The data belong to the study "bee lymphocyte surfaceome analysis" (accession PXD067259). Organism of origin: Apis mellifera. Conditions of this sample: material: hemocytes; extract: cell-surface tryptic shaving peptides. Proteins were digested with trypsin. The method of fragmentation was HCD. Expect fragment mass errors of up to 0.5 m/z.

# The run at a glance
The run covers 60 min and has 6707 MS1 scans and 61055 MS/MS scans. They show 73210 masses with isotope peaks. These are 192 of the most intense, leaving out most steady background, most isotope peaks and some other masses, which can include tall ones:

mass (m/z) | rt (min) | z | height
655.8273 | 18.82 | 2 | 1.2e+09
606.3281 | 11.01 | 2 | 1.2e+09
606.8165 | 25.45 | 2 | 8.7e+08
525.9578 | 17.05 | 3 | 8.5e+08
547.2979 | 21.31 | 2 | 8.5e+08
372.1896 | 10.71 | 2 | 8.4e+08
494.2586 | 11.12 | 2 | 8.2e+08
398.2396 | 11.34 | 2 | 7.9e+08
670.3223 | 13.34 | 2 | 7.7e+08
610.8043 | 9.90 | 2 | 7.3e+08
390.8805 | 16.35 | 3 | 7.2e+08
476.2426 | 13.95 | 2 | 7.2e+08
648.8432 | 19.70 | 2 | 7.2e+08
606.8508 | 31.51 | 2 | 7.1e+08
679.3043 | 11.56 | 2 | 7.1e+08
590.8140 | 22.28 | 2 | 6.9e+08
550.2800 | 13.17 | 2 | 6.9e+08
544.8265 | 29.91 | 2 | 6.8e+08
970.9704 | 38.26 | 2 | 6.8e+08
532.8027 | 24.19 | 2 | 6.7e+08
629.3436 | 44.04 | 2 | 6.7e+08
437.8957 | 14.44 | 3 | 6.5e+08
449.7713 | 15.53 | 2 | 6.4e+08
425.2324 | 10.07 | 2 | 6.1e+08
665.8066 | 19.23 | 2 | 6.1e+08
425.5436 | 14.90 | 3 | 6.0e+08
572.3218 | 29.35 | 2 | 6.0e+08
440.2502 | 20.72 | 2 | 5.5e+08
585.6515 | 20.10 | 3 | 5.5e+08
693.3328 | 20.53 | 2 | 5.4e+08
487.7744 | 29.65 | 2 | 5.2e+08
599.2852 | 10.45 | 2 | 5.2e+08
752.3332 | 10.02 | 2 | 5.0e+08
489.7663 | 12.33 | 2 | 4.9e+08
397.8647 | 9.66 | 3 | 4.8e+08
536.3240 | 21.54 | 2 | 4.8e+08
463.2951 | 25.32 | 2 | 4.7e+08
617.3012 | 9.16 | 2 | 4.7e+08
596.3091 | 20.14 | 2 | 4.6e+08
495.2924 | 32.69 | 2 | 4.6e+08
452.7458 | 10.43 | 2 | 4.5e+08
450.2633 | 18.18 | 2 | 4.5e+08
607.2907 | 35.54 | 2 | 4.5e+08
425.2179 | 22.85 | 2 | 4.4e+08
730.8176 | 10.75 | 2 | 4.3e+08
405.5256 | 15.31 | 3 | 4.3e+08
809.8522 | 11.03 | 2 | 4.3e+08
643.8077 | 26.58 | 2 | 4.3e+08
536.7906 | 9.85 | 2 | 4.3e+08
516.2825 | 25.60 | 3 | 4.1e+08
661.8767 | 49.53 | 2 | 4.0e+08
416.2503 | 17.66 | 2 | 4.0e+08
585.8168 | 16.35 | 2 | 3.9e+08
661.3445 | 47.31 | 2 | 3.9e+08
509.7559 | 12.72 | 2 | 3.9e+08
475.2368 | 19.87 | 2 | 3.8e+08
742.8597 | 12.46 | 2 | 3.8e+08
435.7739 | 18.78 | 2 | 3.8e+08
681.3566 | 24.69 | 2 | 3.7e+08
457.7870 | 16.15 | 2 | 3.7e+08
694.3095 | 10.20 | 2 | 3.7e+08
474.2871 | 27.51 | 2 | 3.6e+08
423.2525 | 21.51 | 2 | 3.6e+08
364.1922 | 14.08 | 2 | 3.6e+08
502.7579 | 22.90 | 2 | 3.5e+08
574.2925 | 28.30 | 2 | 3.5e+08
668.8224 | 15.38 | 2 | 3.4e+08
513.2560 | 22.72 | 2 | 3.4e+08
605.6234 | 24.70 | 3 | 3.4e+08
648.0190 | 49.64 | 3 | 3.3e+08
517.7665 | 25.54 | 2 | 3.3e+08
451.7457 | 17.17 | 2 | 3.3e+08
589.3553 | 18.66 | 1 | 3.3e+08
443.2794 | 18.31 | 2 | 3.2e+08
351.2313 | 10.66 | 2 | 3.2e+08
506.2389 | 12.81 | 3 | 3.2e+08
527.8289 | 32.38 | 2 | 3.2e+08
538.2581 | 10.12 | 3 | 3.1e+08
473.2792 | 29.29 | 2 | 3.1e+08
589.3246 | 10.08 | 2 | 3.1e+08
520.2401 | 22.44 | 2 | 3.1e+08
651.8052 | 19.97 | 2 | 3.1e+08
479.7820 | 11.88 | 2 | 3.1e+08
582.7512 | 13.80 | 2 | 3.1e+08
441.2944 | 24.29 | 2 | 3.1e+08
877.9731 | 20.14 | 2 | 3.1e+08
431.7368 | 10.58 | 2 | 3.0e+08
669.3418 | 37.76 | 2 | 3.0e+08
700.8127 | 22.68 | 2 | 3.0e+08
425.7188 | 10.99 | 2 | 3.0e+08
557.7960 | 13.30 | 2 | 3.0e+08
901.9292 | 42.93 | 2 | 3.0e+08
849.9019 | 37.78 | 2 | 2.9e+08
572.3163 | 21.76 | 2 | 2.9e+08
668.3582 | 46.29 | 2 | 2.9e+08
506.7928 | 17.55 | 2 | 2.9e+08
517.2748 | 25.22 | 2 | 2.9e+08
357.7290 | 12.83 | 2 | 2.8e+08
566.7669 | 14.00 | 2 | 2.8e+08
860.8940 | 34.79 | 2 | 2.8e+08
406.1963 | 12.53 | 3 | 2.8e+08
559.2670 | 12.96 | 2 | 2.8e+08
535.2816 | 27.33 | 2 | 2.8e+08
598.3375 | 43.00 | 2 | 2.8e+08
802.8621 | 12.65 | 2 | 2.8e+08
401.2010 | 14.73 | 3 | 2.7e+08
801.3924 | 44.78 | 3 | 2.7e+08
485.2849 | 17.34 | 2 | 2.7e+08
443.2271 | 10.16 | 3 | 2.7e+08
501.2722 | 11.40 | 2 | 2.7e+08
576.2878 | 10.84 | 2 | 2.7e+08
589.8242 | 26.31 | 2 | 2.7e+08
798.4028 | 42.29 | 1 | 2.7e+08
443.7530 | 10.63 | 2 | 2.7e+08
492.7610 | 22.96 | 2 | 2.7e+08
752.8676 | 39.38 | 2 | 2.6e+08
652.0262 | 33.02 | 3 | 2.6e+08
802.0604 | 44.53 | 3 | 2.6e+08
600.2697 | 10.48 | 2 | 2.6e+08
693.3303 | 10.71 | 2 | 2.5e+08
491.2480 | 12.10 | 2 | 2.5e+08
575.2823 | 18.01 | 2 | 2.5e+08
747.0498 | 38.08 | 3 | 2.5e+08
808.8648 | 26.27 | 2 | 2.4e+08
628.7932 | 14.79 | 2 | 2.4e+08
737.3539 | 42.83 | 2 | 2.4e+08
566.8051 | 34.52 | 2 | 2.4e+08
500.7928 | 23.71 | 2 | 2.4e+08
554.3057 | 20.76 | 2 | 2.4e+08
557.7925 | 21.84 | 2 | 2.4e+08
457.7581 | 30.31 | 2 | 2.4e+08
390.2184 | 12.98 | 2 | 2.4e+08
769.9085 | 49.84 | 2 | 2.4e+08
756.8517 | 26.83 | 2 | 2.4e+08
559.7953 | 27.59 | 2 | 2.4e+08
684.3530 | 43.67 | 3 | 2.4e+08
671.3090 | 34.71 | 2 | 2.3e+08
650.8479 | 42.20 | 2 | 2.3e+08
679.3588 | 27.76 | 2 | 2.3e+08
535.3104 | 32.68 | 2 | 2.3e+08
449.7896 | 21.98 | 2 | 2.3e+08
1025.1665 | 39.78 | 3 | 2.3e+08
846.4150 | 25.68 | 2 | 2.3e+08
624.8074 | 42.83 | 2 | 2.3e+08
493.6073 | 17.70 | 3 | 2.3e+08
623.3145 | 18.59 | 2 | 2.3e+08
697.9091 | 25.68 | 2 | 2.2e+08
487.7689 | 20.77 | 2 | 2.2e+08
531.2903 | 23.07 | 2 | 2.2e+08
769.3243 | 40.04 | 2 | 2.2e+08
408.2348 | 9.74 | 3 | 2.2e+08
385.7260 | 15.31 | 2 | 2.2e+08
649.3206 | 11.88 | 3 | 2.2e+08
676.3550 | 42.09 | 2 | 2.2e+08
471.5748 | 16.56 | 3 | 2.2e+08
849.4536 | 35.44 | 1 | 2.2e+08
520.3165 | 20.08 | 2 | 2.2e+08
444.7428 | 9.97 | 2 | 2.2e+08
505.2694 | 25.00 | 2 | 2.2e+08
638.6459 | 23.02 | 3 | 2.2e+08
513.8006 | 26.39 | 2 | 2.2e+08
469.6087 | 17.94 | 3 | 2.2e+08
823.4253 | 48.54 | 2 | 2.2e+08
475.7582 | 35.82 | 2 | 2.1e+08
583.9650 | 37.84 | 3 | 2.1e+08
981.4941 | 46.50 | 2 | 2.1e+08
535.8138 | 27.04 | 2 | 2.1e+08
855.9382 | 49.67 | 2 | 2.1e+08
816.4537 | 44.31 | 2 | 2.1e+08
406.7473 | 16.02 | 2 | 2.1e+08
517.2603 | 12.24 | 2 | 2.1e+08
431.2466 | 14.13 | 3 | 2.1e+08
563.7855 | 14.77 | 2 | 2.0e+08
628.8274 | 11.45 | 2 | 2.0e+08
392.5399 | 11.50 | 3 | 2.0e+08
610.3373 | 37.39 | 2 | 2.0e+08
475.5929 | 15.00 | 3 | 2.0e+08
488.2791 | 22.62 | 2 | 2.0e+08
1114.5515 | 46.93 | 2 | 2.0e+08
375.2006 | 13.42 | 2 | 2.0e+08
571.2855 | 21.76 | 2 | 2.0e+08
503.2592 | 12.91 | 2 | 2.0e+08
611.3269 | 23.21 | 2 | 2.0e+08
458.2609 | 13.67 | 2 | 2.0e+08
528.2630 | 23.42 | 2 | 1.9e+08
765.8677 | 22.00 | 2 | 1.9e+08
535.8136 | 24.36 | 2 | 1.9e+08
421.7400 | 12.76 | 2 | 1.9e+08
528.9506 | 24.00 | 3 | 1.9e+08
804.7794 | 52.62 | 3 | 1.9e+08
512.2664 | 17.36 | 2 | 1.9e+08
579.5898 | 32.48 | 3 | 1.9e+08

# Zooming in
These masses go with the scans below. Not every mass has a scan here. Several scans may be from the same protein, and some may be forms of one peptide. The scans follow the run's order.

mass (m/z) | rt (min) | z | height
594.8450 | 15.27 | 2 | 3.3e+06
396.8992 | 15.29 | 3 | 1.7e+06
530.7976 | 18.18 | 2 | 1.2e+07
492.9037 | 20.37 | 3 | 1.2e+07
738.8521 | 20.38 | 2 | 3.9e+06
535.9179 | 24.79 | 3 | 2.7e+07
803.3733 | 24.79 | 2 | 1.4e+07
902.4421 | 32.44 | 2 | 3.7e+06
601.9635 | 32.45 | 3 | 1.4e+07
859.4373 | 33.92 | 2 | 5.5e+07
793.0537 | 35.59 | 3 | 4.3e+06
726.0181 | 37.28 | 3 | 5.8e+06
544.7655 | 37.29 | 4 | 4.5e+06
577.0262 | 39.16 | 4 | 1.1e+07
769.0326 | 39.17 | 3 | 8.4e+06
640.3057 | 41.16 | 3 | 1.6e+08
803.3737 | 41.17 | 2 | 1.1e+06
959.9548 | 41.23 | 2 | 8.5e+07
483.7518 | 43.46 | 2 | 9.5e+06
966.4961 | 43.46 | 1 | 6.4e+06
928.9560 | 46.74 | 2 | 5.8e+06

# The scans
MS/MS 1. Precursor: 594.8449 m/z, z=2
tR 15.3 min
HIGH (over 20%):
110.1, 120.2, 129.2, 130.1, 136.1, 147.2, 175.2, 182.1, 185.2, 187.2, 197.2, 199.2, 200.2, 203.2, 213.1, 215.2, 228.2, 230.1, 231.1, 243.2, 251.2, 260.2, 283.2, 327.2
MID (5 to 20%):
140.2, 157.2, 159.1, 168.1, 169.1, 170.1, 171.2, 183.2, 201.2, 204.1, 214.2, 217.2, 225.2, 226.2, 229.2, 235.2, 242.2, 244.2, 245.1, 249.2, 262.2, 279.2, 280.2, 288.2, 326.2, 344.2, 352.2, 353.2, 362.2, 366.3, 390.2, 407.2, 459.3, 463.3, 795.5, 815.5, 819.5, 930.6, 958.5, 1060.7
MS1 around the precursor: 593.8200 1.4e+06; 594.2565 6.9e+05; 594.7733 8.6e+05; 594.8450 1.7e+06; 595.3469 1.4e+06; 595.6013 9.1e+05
Candidates, best first:
  KIQTDLETIK: 90%
From: NADH dehydrogenase [ubiquinone] iron-sulfur protein 3, mitochondrial (411411, A0A7M7R5H1)
Assigned peaks: {"y1+ +K": 147.2, "y2+ +I": 260.2, "y7+": 819.5, "y9+ +IQ": 1060.7, "b2+ +KI": 242.2, "y1-H2O+": 129.2, "y2-NH3+": 243.2, "y3-NH3+": 344.2, "b2-NH3+": 225.2, "b3-H2O+": 352.2, "b3-NH3+": 353.2}

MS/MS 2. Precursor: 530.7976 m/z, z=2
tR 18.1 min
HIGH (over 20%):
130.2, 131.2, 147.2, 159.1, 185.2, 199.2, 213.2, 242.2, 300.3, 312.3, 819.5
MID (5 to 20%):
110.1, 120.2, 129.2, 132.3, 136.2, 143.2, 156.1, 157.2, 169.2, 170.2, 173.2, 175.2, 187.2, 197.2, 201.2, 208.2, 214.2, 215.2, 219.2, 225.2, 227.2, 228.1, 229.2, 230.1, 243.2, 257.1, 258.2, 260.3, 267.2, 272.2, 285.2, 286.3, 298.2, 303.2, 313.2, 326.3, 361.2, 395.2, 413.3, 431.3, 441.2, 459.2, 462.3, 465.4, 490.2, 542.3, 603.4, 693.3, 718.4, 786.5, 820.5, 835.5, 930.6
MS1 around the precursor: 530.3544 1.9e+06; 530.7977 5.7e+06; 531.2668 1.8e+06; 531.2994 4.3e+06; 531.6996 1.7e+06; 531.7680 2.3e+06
Relative to scan 1, this peptide measures about 128.09 Da lighter. Shared peaks include scan 1's y1+, y2+ and y7+.
Candidates, best first:
  IQTDLETIK: 99%
From: NADH dehydrogenase [ubiquinone] iron-sulfur protein 3, mitochondrial (411411, A0A7M7R5H1)
Assigned peaks: {"y1+ +K": 147.2, "y2+ +I": 260.3, "y3+ +T": 361.2, "y4+ +E": 490.2, "y5+ +L": 603.4, "y6+ +D": 718.4, "y7+ +T": 819.5, "b2+ +IQ": 242.2, "y1-H2O+": 129.2, "y1-NH3+": 130.2, "y8-NH3+": 930.6, "y8-H2O++": 465.4, "b2-NH3+": 225.2, "b3-NH3+": 326.3, "b4-NH3+": 441.2, "y7+ 13C": 820.5}

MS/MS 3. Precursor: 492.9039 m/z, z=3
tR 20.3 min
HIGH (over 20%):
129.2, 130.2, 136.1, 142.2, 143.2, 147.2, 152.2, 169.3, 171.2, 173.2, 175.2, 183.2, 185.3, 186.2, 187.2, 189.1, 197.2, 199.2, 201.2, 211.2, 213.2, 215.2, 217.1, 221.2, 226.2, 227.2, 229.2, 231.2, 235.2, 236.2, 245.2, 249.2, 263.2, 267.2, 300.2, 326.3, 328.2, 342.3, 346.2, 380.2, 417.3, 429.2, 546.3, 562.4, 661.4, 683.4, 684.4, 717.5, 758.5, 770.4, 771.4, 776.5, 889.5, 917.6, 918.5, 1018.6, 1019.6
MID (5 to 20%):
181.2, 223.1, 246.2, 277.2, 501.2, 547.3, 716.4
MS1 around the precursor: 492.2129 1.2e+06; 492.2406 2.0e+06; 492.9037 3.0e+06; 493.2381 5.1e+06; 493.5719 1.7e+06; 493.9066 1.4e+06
Candidates, best first:
  LTDETFSHELER: 99%
From: Protein disulfide-isomerase (LOC409911, A0A7M7TFL1)
Assigned peaks: {"y1+ +R": 175.2, "y3+ +LE": 417.3, "y4+ +E": 546.3, "y5+ +H": 683.4, "y5++": 342.3, "y6+ +S": 770.4, "y7+ +F": 917.6, "y8+ +T": 1018.6, "b2+ +LT": 215.2, "b2-H2O+": 197.2, "a2+": 187.2, "y4+ 13C": 547.3, "y5+ 13C": 684.4, "y6+ 13C": 771.4, "y7+ 13C": 918.5, "y8+ 13C": 1019.6}

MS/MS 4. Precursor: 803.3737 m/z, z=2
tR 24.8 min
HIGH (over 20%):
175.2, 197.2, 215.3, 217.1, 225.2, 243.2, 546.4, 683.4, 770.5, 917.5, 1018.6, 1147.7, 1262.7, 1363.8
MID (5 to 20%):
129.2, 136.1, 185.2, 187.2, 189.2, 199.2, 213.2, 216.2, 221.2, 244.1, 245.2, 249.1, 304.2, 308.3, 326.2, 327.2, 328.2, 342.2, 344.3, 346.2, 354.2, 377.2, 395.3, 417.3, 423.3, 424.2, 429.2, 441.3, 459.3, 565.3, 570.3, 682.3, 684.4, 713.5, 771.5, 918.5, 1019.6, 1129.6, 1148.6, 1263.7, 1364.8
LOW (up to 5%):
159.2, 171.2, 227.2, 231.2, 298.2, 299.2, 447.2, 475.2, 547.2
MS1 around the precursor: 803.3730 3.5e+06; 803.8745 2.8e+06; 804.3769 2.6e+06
Relative to scan 3, this peptide measures about 129.04 Da heavier. The peaks in common include that scan's y1+, y3+, y4+, y5+, y6+, y7+ and y8+. Moved by the same mass: scan 3's b2+ to 344.3 (b3+ here).
Candidates, best first:
  ELTDETFSHELER: 99%
From: Protein disulfide-isomerase (LOC409911, A0A7M7TFL1)
Assigned peaks: {"y1+ +R": 175.2, "y2+ +E": 304.2, "y3+ +L": 417.3, "y4+ +E": 546.4, "y5+ +H": 683.4, "y6+ +S": 770.5, "y7+ +F": 917.5, "y8+ +T": 1018.6, "y9+ +E": 1147.7, "y10+ +D": 1262.7, "y11+ +T": 1363.8, "y11++": 682.3, "b2+ +EL": 243.2, "b3+ +T": 344.3, "b4+ +D": 459.3, "y9-H2O+": 1129.6, "b2-H2O+": 225.2, "b3-H2O+": 326.2, "b4-H2O+": 441.3, "b5-H2O+": 570.3, "a2+": 215.3, "y4+ 13C": 547.2, "y5+ 13C": 684.4, "y6+ 13C": 771.5, "y7+ 13C": 918.5, "y8+ 13C": 1019.6, "y9+ 13C": 1148.6, "y10+ 13C": 1263.7, "y11+ 13C": 1364.8}

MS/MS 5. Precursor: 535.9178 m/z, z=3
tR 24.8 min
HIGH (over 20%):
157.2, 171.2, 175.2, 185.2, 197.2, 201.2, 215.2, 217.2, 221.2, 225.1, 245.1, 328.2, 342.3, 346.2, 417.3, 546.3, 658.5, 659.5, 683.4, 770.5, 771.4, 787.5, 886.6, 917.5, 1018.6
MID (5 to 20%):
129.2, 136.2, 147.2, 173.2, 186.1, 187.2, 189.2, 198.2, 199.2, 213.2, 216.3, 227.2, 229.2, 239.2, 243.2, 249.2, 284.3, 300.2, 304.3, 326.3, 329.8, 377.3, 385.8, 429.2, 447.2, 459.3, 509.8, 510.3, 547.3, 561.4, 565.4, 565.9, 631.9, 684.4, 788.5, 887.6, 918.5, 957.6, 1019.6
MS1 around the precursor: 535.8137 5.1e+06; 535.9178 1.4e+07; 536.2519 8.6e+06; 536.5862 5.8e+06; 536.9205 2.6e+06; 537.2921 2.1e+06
The same neutral mass as scan 4, at another charge and at about the same time. Shared peaks include that scan's y1+, y2+, y3+, y4+, y5+, y6+, y7+ and y8+.
Candidates, best first:
  ELTDETFSHELER: 99%
From: Protein disulfide-isomerase (LOC409911, A0A7M7TFL1)
Assigned peaks: {"y1+ +R": 175.2, "y2+ +E": 304.3, "y3+ +L": 417.3, "y4+ +E": 546.3, "y5+ +H": 683.4, "y5++": 342.3, "y6+ +S": 770.5, "y6++": 385.8, "y7+ +F": 917.5, "y8+ +T": 1018.6, "y8++": 509.8, "y10++ +DE": 631.9, "b2+ +EL": 243.2, "y1-H2O+": 157.2, "a2+": 215.2, "b4+ or y7++": 459.3, "y4+ 13C": 547.3, "y5+ 13C": 684.4, "y6+ 13C": 771.4, "y7+ 13C": 918.5, "y8+ 13C": 1019.6}

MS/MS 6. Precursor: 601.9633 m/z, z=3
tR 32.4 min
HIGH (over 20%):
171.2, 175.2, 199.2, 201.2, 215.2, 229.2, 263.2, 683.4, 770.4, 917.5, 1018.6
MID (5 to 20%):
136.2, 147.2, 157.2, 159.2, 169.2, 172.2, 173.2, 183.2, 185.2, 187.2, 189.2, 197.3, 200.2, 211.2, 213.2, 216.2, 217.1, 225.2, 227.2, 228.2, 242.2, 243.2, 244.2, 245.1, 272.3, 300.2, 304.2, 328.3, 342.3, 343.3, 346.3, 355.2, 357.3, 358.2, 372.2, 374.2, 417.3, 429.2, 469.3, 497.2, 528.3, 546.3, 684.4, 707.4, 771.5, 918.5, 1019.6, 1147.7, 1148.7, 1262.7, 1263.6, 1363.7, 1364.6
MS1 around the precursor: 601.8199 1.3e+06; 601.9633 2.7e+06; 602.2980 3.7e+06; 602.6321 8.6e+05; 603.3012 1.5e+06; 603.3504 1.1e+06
Against scan 4, the neutral mass is about 198.14 Da heavier. Shared peaks include scan 4's y4+, y5+, y6+, y7+, y8+, y9+, y10+ and y11+.
Candidates, best first:
  VVELTDETFSHELER: 99%
From: Protein disulfide-isomerase (LOC409911, A0A7M7TFL1)
Assigned peaks: {"y1+ +R": 175.2, "y2+ +E": 304.2, "y3+ +L": 417.3, "y4+ +E": 546.3, "y5+ +H": 683.4, "y5++": 342.3, "y6+ +S": 770.4, "y7+ +F": 917.5, "y8+ +T": 1018.6, "y9+ +E": 1147.7, "y10+ +D": 1262.7, "y11+ +T": 1363.7, "b2+ +VV": 199.2, "b3+ +E": 328.3, "y1-H2O+": 157.2, "y4-H2O+": 528.3, "a2+": 171.2, "a3+": 300.2, "y5+ 13C": 684.4, "y6+ 13C": 771.5, "y7+ 13C": 918.5, "y8+ 13C": 1019.6, "y9+ 13C": 1148.7, "y11+ 13C": 1364.6}

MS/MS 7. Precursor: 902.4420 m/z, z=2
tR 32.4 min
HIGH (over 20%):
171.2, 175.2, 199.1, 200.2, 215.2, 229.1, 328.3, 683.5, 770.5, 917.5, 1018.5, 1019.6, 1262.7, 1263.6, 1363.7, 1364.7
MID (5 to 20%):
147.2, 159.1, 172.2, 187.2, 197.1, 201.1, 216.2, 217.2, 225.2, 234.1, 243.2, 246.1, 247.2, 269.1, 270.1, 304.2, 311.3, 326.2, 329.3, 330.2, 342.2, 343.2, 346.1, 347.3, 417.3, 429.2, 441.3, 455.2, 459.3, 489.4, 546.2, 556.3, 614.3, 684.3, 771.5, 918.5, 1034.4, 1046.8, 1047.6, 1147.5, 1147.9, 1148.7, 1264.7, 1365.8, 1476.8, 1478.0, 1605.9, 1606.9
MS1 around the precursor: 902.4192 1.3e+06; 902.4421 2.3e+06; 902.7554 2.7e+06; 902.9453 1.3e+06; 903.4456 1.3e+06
The same neutral mass as scan 6, in a different charge state and at about the same time. Shared peaks include scan 6's y4+, y5+, y6+, y7+, y8+, y9+, y10+ and y11+.
Candidates, best first:
  VVELTDETFSHELER: 99%
From: Protein disulfide-isomerase (LOC409911, A0A7M7TFL1)
Assigned peaks: {"y1+ +R": 175.2, "y2+ +E": 304.2, "y3+ +L": 417.3, "y4+ +E": 546.2, "y5+ +H": 683.5, "y6+ +S": 770.5, "y7+ +F": 917.5, "y7++": 459.3, "y8+ +T": 1018.5, "y9+ +E": 1147.5, "y10+ +D": 1262.7, "y11+ +T": 1363.7, "y12+ +L": 1476.8, "y13+ +E": 1605.9, "b2+ +VV": 199.1, "b3+ +E": 328.3, "b4+ +L": 441.3, "b3-NH3+": 311.3, "a2+": 171.2, "y5+ 13C": 684.3, "y6+ 13C": 771.5, "y7+ 13C": 918.5, "y10+ 13C": 1263.6, "y11+ 13C": 1364.7, "y12+ 13C": 1478.0, "y13+ 13C": 1606.9}

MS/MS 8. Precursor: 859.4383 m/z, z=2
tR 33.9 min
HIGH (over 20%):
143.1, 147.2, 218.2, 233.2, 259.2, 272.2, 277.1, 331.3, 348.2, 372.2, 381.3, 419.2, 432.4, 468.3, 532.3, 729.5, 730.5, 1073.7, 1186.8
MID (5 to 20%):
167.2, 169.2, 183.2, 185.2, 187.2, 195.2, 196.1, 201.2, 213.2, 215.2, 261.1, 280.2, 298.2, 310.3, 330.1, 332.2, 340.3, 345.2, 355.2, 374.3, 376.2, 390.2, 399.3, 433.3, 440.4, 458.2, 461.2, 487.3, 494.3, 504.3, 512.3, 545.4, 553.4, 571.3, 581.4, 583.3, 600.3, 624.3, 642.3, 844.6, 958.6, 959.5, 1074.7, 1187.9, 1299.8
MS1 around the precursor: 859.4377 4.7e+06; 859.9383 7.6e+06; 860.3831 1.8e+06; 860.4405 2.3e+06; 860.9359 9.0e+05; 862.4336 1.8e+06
Candidates, best first:
  AAEM[+15.9949]LLDNDPSITLAK: 99%
From: Protein disulfide-isomerase (LOC409911, A0A7M7TFL1)
Assigned peaks: {"y1+ +K": 147.2, "y2+ +A": 218.2, "y3+ +L": 331.3, "y4+ +T": 432.4, "y5+ +I": 545.4, "y7+ +PS": 729.5, "y8+ +D": 844.6, "y9+ +N": 958.6, "y10+ +D": 1073.7, "y11+ +L": 1186.8, "y12+ +L": 1299.8, "b2+ +AA": 143.1, "b3+ +E": 272.2, "b4+ +M[+15.9949]": 419.2, "b5+ +L": 532.3, "y2-NH3+": 201.2, "a5+": 504.3, "y4+ 13C": 433.3, "y7+ 13C": 730.5, "y9+ 13C": 959.5, "y10+ 13C": 1074.7, "y11+ 13C": 1187.9}

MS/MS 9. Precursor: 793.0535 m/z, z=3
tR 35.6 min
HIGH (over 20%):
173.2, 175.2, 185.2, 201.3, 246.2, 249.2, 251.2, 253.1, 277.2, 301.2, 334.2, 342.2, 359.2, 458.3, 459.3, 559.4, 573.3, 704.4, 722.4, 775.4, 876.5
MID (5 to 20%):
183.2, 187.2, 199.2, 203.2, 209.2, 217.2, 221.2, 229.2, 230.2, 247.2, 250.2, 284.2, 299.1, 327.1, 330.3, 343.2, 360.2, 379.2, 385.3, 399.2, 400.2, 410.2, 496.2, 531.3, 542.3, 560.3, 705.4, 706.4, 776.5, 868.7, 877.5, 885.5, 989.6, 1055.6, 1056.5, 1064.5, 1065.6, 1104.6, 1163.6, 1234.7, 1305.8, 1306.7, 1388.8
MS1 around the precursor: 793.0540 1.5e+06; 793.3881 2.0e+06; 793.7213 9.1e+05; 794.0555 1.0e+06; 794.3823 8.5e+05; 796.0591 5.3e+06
Candidates, best first:
  LHQNTQYTSLSDITAMDVPSR: 99%
From: NADH dehydrogenase [ubiquinone] iron-sulfur protein 3, mitochondrial (411411, A0A7M7R5H1)
Assigned peaks: {"y1+ +R": 175.2, "y3+ +PS": 359.2, "y4+ +V": 458.3, "y5+ +D": 573.3, "y6+ +M": 704.4, "y7+ +A": 775.4, "y8+ +T": 876.5, "y9+ +I": 989.6, "y10+ +D": 1104.6, "b2+ +LH": 251.2, "b3+ +Q": 379.2, "b6+ +NTQ": 722.4, "b7+ +Y": 885.5, "b12+": 1388.8, "y3-NH3+": 342.2, "b9-NH3+": 1056.5, "y3+ 13C": 360.2, "y4+ 13C": 459.3, "y7+ 13C": 776.5, "y8+ 13C": 877.5}

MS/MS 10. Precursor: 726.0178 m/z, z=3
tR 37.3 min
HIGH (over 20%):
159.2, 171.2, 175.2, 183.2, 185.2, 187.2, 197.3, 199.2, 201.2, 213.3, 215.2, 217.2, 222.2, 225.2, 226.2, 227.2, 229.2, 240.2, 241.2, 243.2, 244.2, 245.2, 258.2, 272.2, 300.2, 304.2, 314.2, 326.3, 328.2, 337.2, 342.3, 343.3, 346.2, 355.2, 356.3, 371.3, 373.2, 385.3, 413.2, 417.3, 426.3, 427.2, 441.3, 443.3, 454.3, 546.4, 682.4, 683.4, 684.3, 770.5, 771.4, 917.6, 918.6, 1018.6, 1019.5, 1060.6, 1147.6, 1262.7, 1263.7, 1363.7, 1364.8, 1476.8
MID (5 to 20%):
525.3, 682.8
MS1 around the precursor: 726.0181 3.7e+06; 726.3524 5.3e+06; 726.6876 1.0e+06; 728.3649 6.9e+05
Against scan 7, this peptide measures about 372.16 Da heavier. The peaks in common include that scan's y5+, y6+, y7+, y8+, y9+, y10+, y11+ and y12+.
Candidates, best first:
  EKDVVELTDETFSHELER: 99%
From: Protein disulfide-isomerase (LOC409911, A0A7M7TFL1)
Assigned peaks: {"y1+ +R": 175.2, "y2+ +E": 304.2, "y3+ +L": 417.3, "y4+ +E": 546.4, "y5+ +H": 683.4, "y6+ +S": 770.5, "y7+ +F": 917.6, "y8+ +T": 1018.6, "y9+ +E": 1147.6, "y10+ +D": 1262.7, "y11+ +T": 1363.7, "y12+ +L": 1476.8, "b2+ +EK": 258.2, "b3+ +D": 373.2, "b3++": 187.2, "b2-H2O+": 240.2, "b3-H2O+": 355.2, "y11++ or b6-H2O+": 682.4, "y5+ 13C": 684.3, "y6+ 13C": 771.4, "y7+ 13C": 918.6, "y8+ 13C": 1019.5, "y10+ 13C": 1263.7, "y11+ 13C": 1364.8}

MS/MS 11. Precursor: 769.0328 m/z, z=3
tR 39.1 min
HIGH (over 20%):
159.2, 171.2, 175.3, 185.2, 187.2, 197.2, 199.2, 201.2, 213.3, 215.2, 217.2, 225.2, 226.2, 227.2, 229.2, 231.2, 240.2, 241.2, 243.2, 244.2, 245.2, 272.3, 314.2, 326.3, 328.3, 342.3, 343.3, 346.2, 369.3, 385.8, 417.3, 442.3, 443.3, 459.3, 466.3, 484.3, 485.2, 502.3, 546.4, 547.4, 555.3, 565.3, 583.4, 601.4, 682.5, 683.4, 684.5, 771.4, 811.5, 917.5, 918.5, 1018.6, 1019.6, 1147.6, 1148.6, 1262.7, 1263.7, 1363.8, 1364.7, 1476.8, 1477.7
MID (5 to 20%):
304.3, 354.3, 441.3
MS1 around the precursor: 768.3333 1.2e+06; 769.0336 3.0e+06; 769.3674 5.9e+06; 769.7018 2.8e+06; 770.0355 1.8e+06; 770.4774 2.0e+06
Compared with scan 10, the neutral mass is about 129.05 Da heavier. Recurring here: that scan's y4+, y5+, y7+, y8+, y9+, y10+, y11+ and y12+. Shifted by that mass: that scan's b3+ to 502.3 (b4+ here).
Candidates, best first:
  EEKDVVELTDETFSHELER: 99%
From: Protein disulfide-isomerase (LOC409911, A0A7M7TFL1)
Assigned peaks: {"y1+ +R": 175.3, "y2+ +E": 304.3, "y3+ +L": 417.3, "y4+ +E": 546.4, "y5+ +H": 683.4, "y5++": 342.3, "y6++ +S": 385.8, "y7+ +F": 917.5, "y7++": 459.3, "y8+ +T": 1018.6, "y9+ +E": 1147.6, "y10+ +D": 1262.7, "y11+ +T": 1363.8, "y12+ +L": 1476.8, "b4+": 502.3, "b5+ +V": 601.4, "y9-H2O++": 565.3, "b3-H2O+": 369.3, "b4-H2O+": 484.3, "b5-H2O+": 583.4, "b7-H2O+": 811.5, "a2+": 231.2, "y11++ or b6-H2O+": 682.5, "y4+ 13C": 547.4, "y5+ 13C": 684.5, "y7+ 13C": 918.5, "y8+ 13C": 1019.6, "y9+ 13C": 1148.6, "y10+ 13C": 1263.7, "y11+ 13C": 1364.7, "y12+ 13C": 1477.7}

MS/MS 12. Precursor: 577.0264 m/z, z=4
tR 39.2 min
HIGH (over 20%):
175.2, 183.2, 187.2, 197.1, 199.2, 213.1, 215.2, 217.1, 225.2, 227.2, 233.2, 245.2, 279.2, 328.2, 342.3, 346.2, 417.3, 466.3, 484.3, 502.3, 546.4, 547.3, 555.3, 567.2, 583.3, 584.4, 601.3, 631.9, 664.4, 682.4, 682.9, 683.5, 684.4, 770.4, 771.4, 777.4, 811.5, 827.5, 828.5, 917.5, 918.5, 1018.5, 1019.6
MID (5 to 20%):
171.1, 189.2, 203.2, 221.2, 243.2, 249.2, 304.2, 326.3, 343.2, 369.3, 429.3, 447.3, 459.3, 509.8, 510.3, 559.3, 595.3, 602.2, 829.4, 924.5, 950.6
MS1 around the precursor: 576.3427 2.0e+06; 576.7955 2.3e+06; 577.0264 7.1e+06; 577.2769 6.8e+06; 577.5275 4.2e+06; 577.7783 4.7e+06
The same neutral mass as scan 11, in a different charge state and at about the same time. Shared peaks include that scan's y1+, y2+, y3+, y4+, y5+, y7+, y7++ and y8+.
Candidates, best first:
  EEKDVVELTDETFSHELER: 99%
From: Protein disulfide-isomerase (LOC409911, A0A7M7TFL1)
Assigned peaks: {"y1+ +R": 175.2, "y2+ +E": 304.2, "y3+ +L": 417.3, "y4+ +E": 546.4, "y5+ +H": 683.5, "y6+ +S": 770.4, "y7+ +F": 917.5, "y7++": 459.3, "y8+ +T": 1018.5, "y8++": 509.8, "y10++ +DE": 631.9, "b4+": 502.3, "b5+ +V": 601.3, "b3-H2O+": 369.3, "b4-H2O+": 484.3, "b5-H2O+": 583.3, "b7-H2O+": 811.5, "b8-H2O+": 924.5, "y11++ or b6-H2O+": 682.4, "y4+ 13C": 547.3, "b5+ 13C": 602.2, "y5+ 13C": 684.4, "y6+ 13C": 771.4, "y7+ 13C": 918.5, "y8+ 13C": 1019.6}

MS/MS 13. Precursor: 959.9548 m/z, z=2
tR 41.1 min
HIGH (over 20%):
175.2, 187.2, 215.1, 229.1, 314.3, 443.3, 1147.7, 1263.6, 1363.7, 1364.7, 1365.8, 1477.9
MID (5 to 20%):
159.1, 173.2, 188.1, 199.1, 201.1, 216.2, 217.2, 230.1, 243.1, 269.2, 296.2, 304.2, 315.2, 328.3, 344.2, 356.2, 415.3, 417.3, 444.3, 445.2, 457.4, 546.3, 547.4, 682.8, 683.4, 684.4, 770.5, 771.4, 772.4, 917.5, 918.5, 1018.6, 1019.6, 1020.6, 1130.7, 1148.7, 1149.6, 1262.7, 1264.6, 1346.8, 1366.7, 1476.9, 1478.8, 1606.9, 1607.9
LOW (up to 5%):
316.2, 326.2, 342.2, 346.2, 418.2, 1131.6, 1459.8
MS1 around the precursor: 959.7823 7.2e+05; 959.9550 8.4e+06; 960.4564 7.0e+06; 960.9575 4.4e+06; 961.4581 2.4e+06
Compared with scan 7, this peptide measures about 115.03 Da heavier. Shared peaks include scan 7's y5+, y6+, y7+, y8+, y9+, y10+, y11+ and y12+. Moved by the same mass: scan 7's b2+ to 314.3 (b3+ here), b3+ to 443.3 (b4+ here).
Candidates, best first:
  DVVELTDETFSHELER: 99%
From: Protein disulfide-isomerase (LOC409911, A0A7M7TFL1)
Assigned peaks: {"y1+ +R": 175.2, "y2+ +E": 304.2, "y3+ +L": 417.3, "y4+ +E": 546.3, "y5+ +H": 683.4, "y6+ +S": 770.5, "y7+ +F": 917.5, "y8+ +T": 1018.6, "y9+ +E": 1147.7, "y10+ +D": 1262.7, "y11+ +T": 1363.7, "y12+ +L": 1476.9, "b2+ +DV": 215.1, "b3+ +V": 314.3, "b4+ +E": 443.3, "b10+": 1149.6, "y12-NH3+": 1459.8, "b3-H2O+": 296.2, "a2+": 187.2, "a4+": 415.3, "y3+ 13C": 418.2, "b4+ 13C": 444.3, "y5+ 13C": 684.4, "y6+ 13C": 771.4, "y9+ 13C": 1148.7}

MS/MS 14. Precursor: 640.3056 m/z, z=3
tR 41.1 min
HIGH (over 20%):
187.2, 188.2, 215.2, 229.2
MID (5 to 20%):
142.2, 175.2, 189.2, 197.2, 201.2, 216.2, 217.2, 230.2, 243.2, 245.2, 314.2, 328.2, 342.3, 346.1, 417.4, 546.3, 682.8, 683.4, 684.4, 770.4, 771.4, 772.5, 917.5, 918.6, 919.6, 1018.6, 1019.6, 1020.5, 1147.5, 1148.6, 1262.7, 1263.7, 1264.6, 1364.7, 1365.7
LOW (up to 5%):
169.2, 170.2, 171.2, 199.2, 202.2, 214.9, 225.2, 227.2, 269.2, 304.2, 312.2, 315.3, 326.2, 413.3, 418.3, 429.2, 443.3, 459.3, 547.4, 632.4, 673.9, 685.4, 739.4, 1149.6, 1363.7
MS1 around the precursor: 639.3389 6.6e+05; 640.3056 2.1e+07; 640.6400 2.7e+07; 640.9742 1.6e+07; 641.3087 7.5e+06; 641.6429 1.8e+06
The same neutral mass as scan 13, at another charge and at about the same time. The peaks in common include scan 13's y4+, y5+, y6+, y7+, y8+, y9+, y10+ and y11+.
Candidates, best first:
  DVVELTDETFSHELER: 99%
From: Protein disulfide-isomerase (LOC409911, A0A7M7TFL1)
Assigned peaks: {"y1+ +R": 175.2, "y2+ +E": 304.2, "y3+ +L": 417.4, "y4+ +E": 546.3, "y5+ +H": 683.4, "y5++": 342.3, "y6+ +S": 770.4, "y7+ +F": 917.5, "y7++": 459.3, "y8+ +T": 1018.6, "y9+ +E": 1147.5, "y10+ +D": 1262.7, "y11+ +T": 1363.7, "b2+ +DV": 215.2, "b3+ +V": 314.2, "b4+ +E": 443.3, "b7+ +LTD": 772.5, "b2-H2O+": 197.2, "a2+": 187.2, "y5+ 13C": 684.4}

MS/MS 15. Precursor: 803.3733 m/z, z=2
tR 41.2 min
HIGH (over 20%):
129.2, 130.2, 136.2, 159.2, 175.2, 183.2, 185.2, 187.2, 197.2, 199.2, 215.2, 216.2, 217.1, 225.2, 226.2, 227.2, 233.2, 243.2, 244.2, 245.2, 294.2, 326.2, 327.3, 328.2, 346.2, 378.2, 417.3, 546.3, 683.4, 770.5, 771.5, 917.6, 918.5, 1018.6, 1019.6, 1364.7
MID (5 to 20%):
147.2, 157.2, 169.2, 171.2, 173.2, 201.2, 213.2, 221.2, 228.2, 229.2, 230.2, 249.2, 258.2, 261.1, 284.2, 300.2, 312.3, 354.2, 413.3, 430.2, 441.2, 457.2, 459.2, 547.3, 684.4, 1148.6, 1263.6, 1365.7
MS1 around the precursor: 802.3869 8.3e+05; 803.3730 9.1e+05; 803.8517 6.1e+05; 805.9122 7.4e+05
The same neutral mass as scan 5, at another charge, but 16 min later. Shared peaks include that scan's b2+, y1+, y3+, y4+, y5+, y6+, y7+ and y8+.
Candidates, best first:
  ELTDETFSHELER: 99%
From: Protein disulfide-isomerase (LOC409911, A0A7M7TFL1)
Assigned peaks: {"y1+ +R": 175.2, "y3+ +LE": 417.3, "y4+ +E": 546.3, "y5+ +H": 683.4, "y6+ +S": 770.5, "y7+ +F": 917.6, "y8+ +T": 1018.6, "b2+ +EL": 243.2, "b4+ +TD": 459.2, "y1-H2O+": 157.2, "b2-H2O+": 225.2, "b3-H2O+": 326.2, "b4-H2O+": 441.2, "a2+": 215.2}

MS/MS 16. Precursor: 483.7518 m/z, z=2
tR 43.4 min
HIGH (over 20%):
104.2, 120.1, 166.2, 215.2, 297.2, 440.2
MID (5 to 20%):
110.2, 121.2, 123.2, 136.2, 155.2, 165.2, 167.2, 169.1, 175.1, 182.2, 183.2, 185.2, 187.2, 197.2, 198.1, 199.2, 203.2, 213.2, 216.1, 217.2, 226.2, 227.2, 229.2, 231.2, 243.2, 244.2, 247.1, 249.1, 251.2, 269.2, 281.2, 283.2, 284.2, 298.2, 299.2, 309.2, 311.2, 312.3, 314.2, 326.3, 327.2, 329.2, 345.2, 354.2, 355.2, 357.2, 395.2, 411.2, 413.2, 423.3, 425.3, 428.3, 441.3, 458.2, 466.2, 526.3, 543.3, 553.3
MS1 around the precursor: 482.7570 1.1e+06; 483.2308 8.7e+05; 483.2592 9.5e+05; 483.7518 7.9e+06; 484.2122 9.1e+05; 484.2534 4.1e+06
Candidates, best first:
  LENTLVMF: 98%
From: Protein disulfide-isomerase (LOC409911, A0A7M7TFL1)
Assigned peaks: {"y1+ +F": 166.2, "y2+ +M": 297.2, "b2+ +LE": 243.2, "b3+ +N": 357.2, "b4+ +T": 458.2, "b4-H2O+": 440.2, "b5-H2O+": 553.3, "a2+": 215.2, "a3+": 329.2, "a5+": 543.3, "M immonium": 104.2, "F immonium": 120.1}

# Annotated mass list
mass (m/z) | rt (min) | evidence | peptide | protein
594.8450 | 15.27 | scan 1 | KIQTDLETIK | NADH dehydrogenase [ubiquinone] iron-sulfur protein 3, mitochondrial (A0A7M7R5H1)
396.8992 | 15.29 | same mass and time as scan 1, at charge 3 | KIQTDLETIK | NADH dehydrogenase [ubiquinone] iron-sulfur protein 3, mitochondrial (A0A7M7R5H1)
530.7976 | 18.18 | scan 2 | IQTDLETIK | NADH dehydrogenase [ubiquinone] iron-sulfur protein 3, mitochondrial (A0A7M7R5H1)
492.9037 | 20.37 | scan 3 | LTDETFSHELER | Protein disulfide-isomerase (A0A7M7TFL1)
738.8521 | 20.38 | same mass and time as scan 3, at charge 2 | LTDETFSHELER | Protein disulfide-isomerase (A0A7M7TFL1)
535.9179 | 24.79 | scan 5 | ELTDETFSHELER | Protein disulfide-isomerase (A0A7M7TFL1)
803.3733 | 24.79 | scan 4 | ELTDETFSHELER | Protein disulfide-isomerase (A0A7M7TFL1)
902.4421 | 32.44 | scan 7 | VVELTDETFSHELER | Protein disulfide-isomerase (A0A7M7TFL1)
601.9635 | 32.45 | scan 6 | VVELTDETFSHELER | Protein disulfide-isomerase (A0A7M7TFL1)
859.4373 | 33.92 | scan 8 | AAEM[+15.9949]LLDNDPSITLAK | Protein disulfide-isomerase (A0A7M7TFL1)
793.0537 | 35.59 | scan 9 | LHQNTQYTSLSDITAMDVPSR | NADH dehydrogenase [ubiquinone] iron-sulfur protein 3, mitochondrial (A0A7M7R5H1)
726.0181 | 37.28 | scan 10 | EKDVVELTDETFSHELER | Protein disulfide-isomerase (A0A7M7TFL1)
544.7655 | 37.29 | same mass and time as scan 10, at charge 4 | EKDVVELTDETFSHELER | Protein disulfide-isomerase (A0A7M7TFL1)
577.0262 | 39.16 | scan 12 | EEKDVVELTDETFSHELER | Protein disulfide-isomerase (A0A7M7TFL1)
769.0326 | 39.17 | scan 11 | EEKDVVELTDETFSHELER | Protein disulfide-isomerase (A0A7M7TFL1)
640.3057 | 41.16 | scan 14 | DVVELTDETFSHELER | Protein disulfide-isomerase (A0A7M7TFL1)
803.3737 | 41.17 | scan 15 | ELTDETFSHELER | Protein disulfide-isomerase (A0A7M7TFL1)
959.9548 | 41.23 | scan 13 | DVVELTDETFSHELER | Protein disulfide-isomerase (A0A7M7TFL1)
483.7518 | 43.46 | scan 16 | LENTLVMF | Protein disulfide-isomerase (A0A7M7TFL1)
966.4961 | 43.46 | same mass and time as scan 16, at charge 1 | LENTLVMF | Protein disulfide-isomerase (A0A7M7TFL1)
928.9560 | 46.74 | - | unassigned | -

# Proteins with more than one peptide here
- Scans 1, 2 and 9: 3 peptides of NADH dehydrogenase [ubiquinone] iron-sulfur protein 3, mitochondrial (411411, A0A7M7R5H1). These scans cover residues 48-57 and 100-120 of its 261 residues.
- Scans 3, 4, 5, 6, 7, 8, 10, 11, 12, 13, 14, 15 and 16: 8 peptides of Protein disulfide-isomerase (LOC409911, A0A7M7TFL1). These scans cover residues 19-45 and 63-78 of its 490 residues.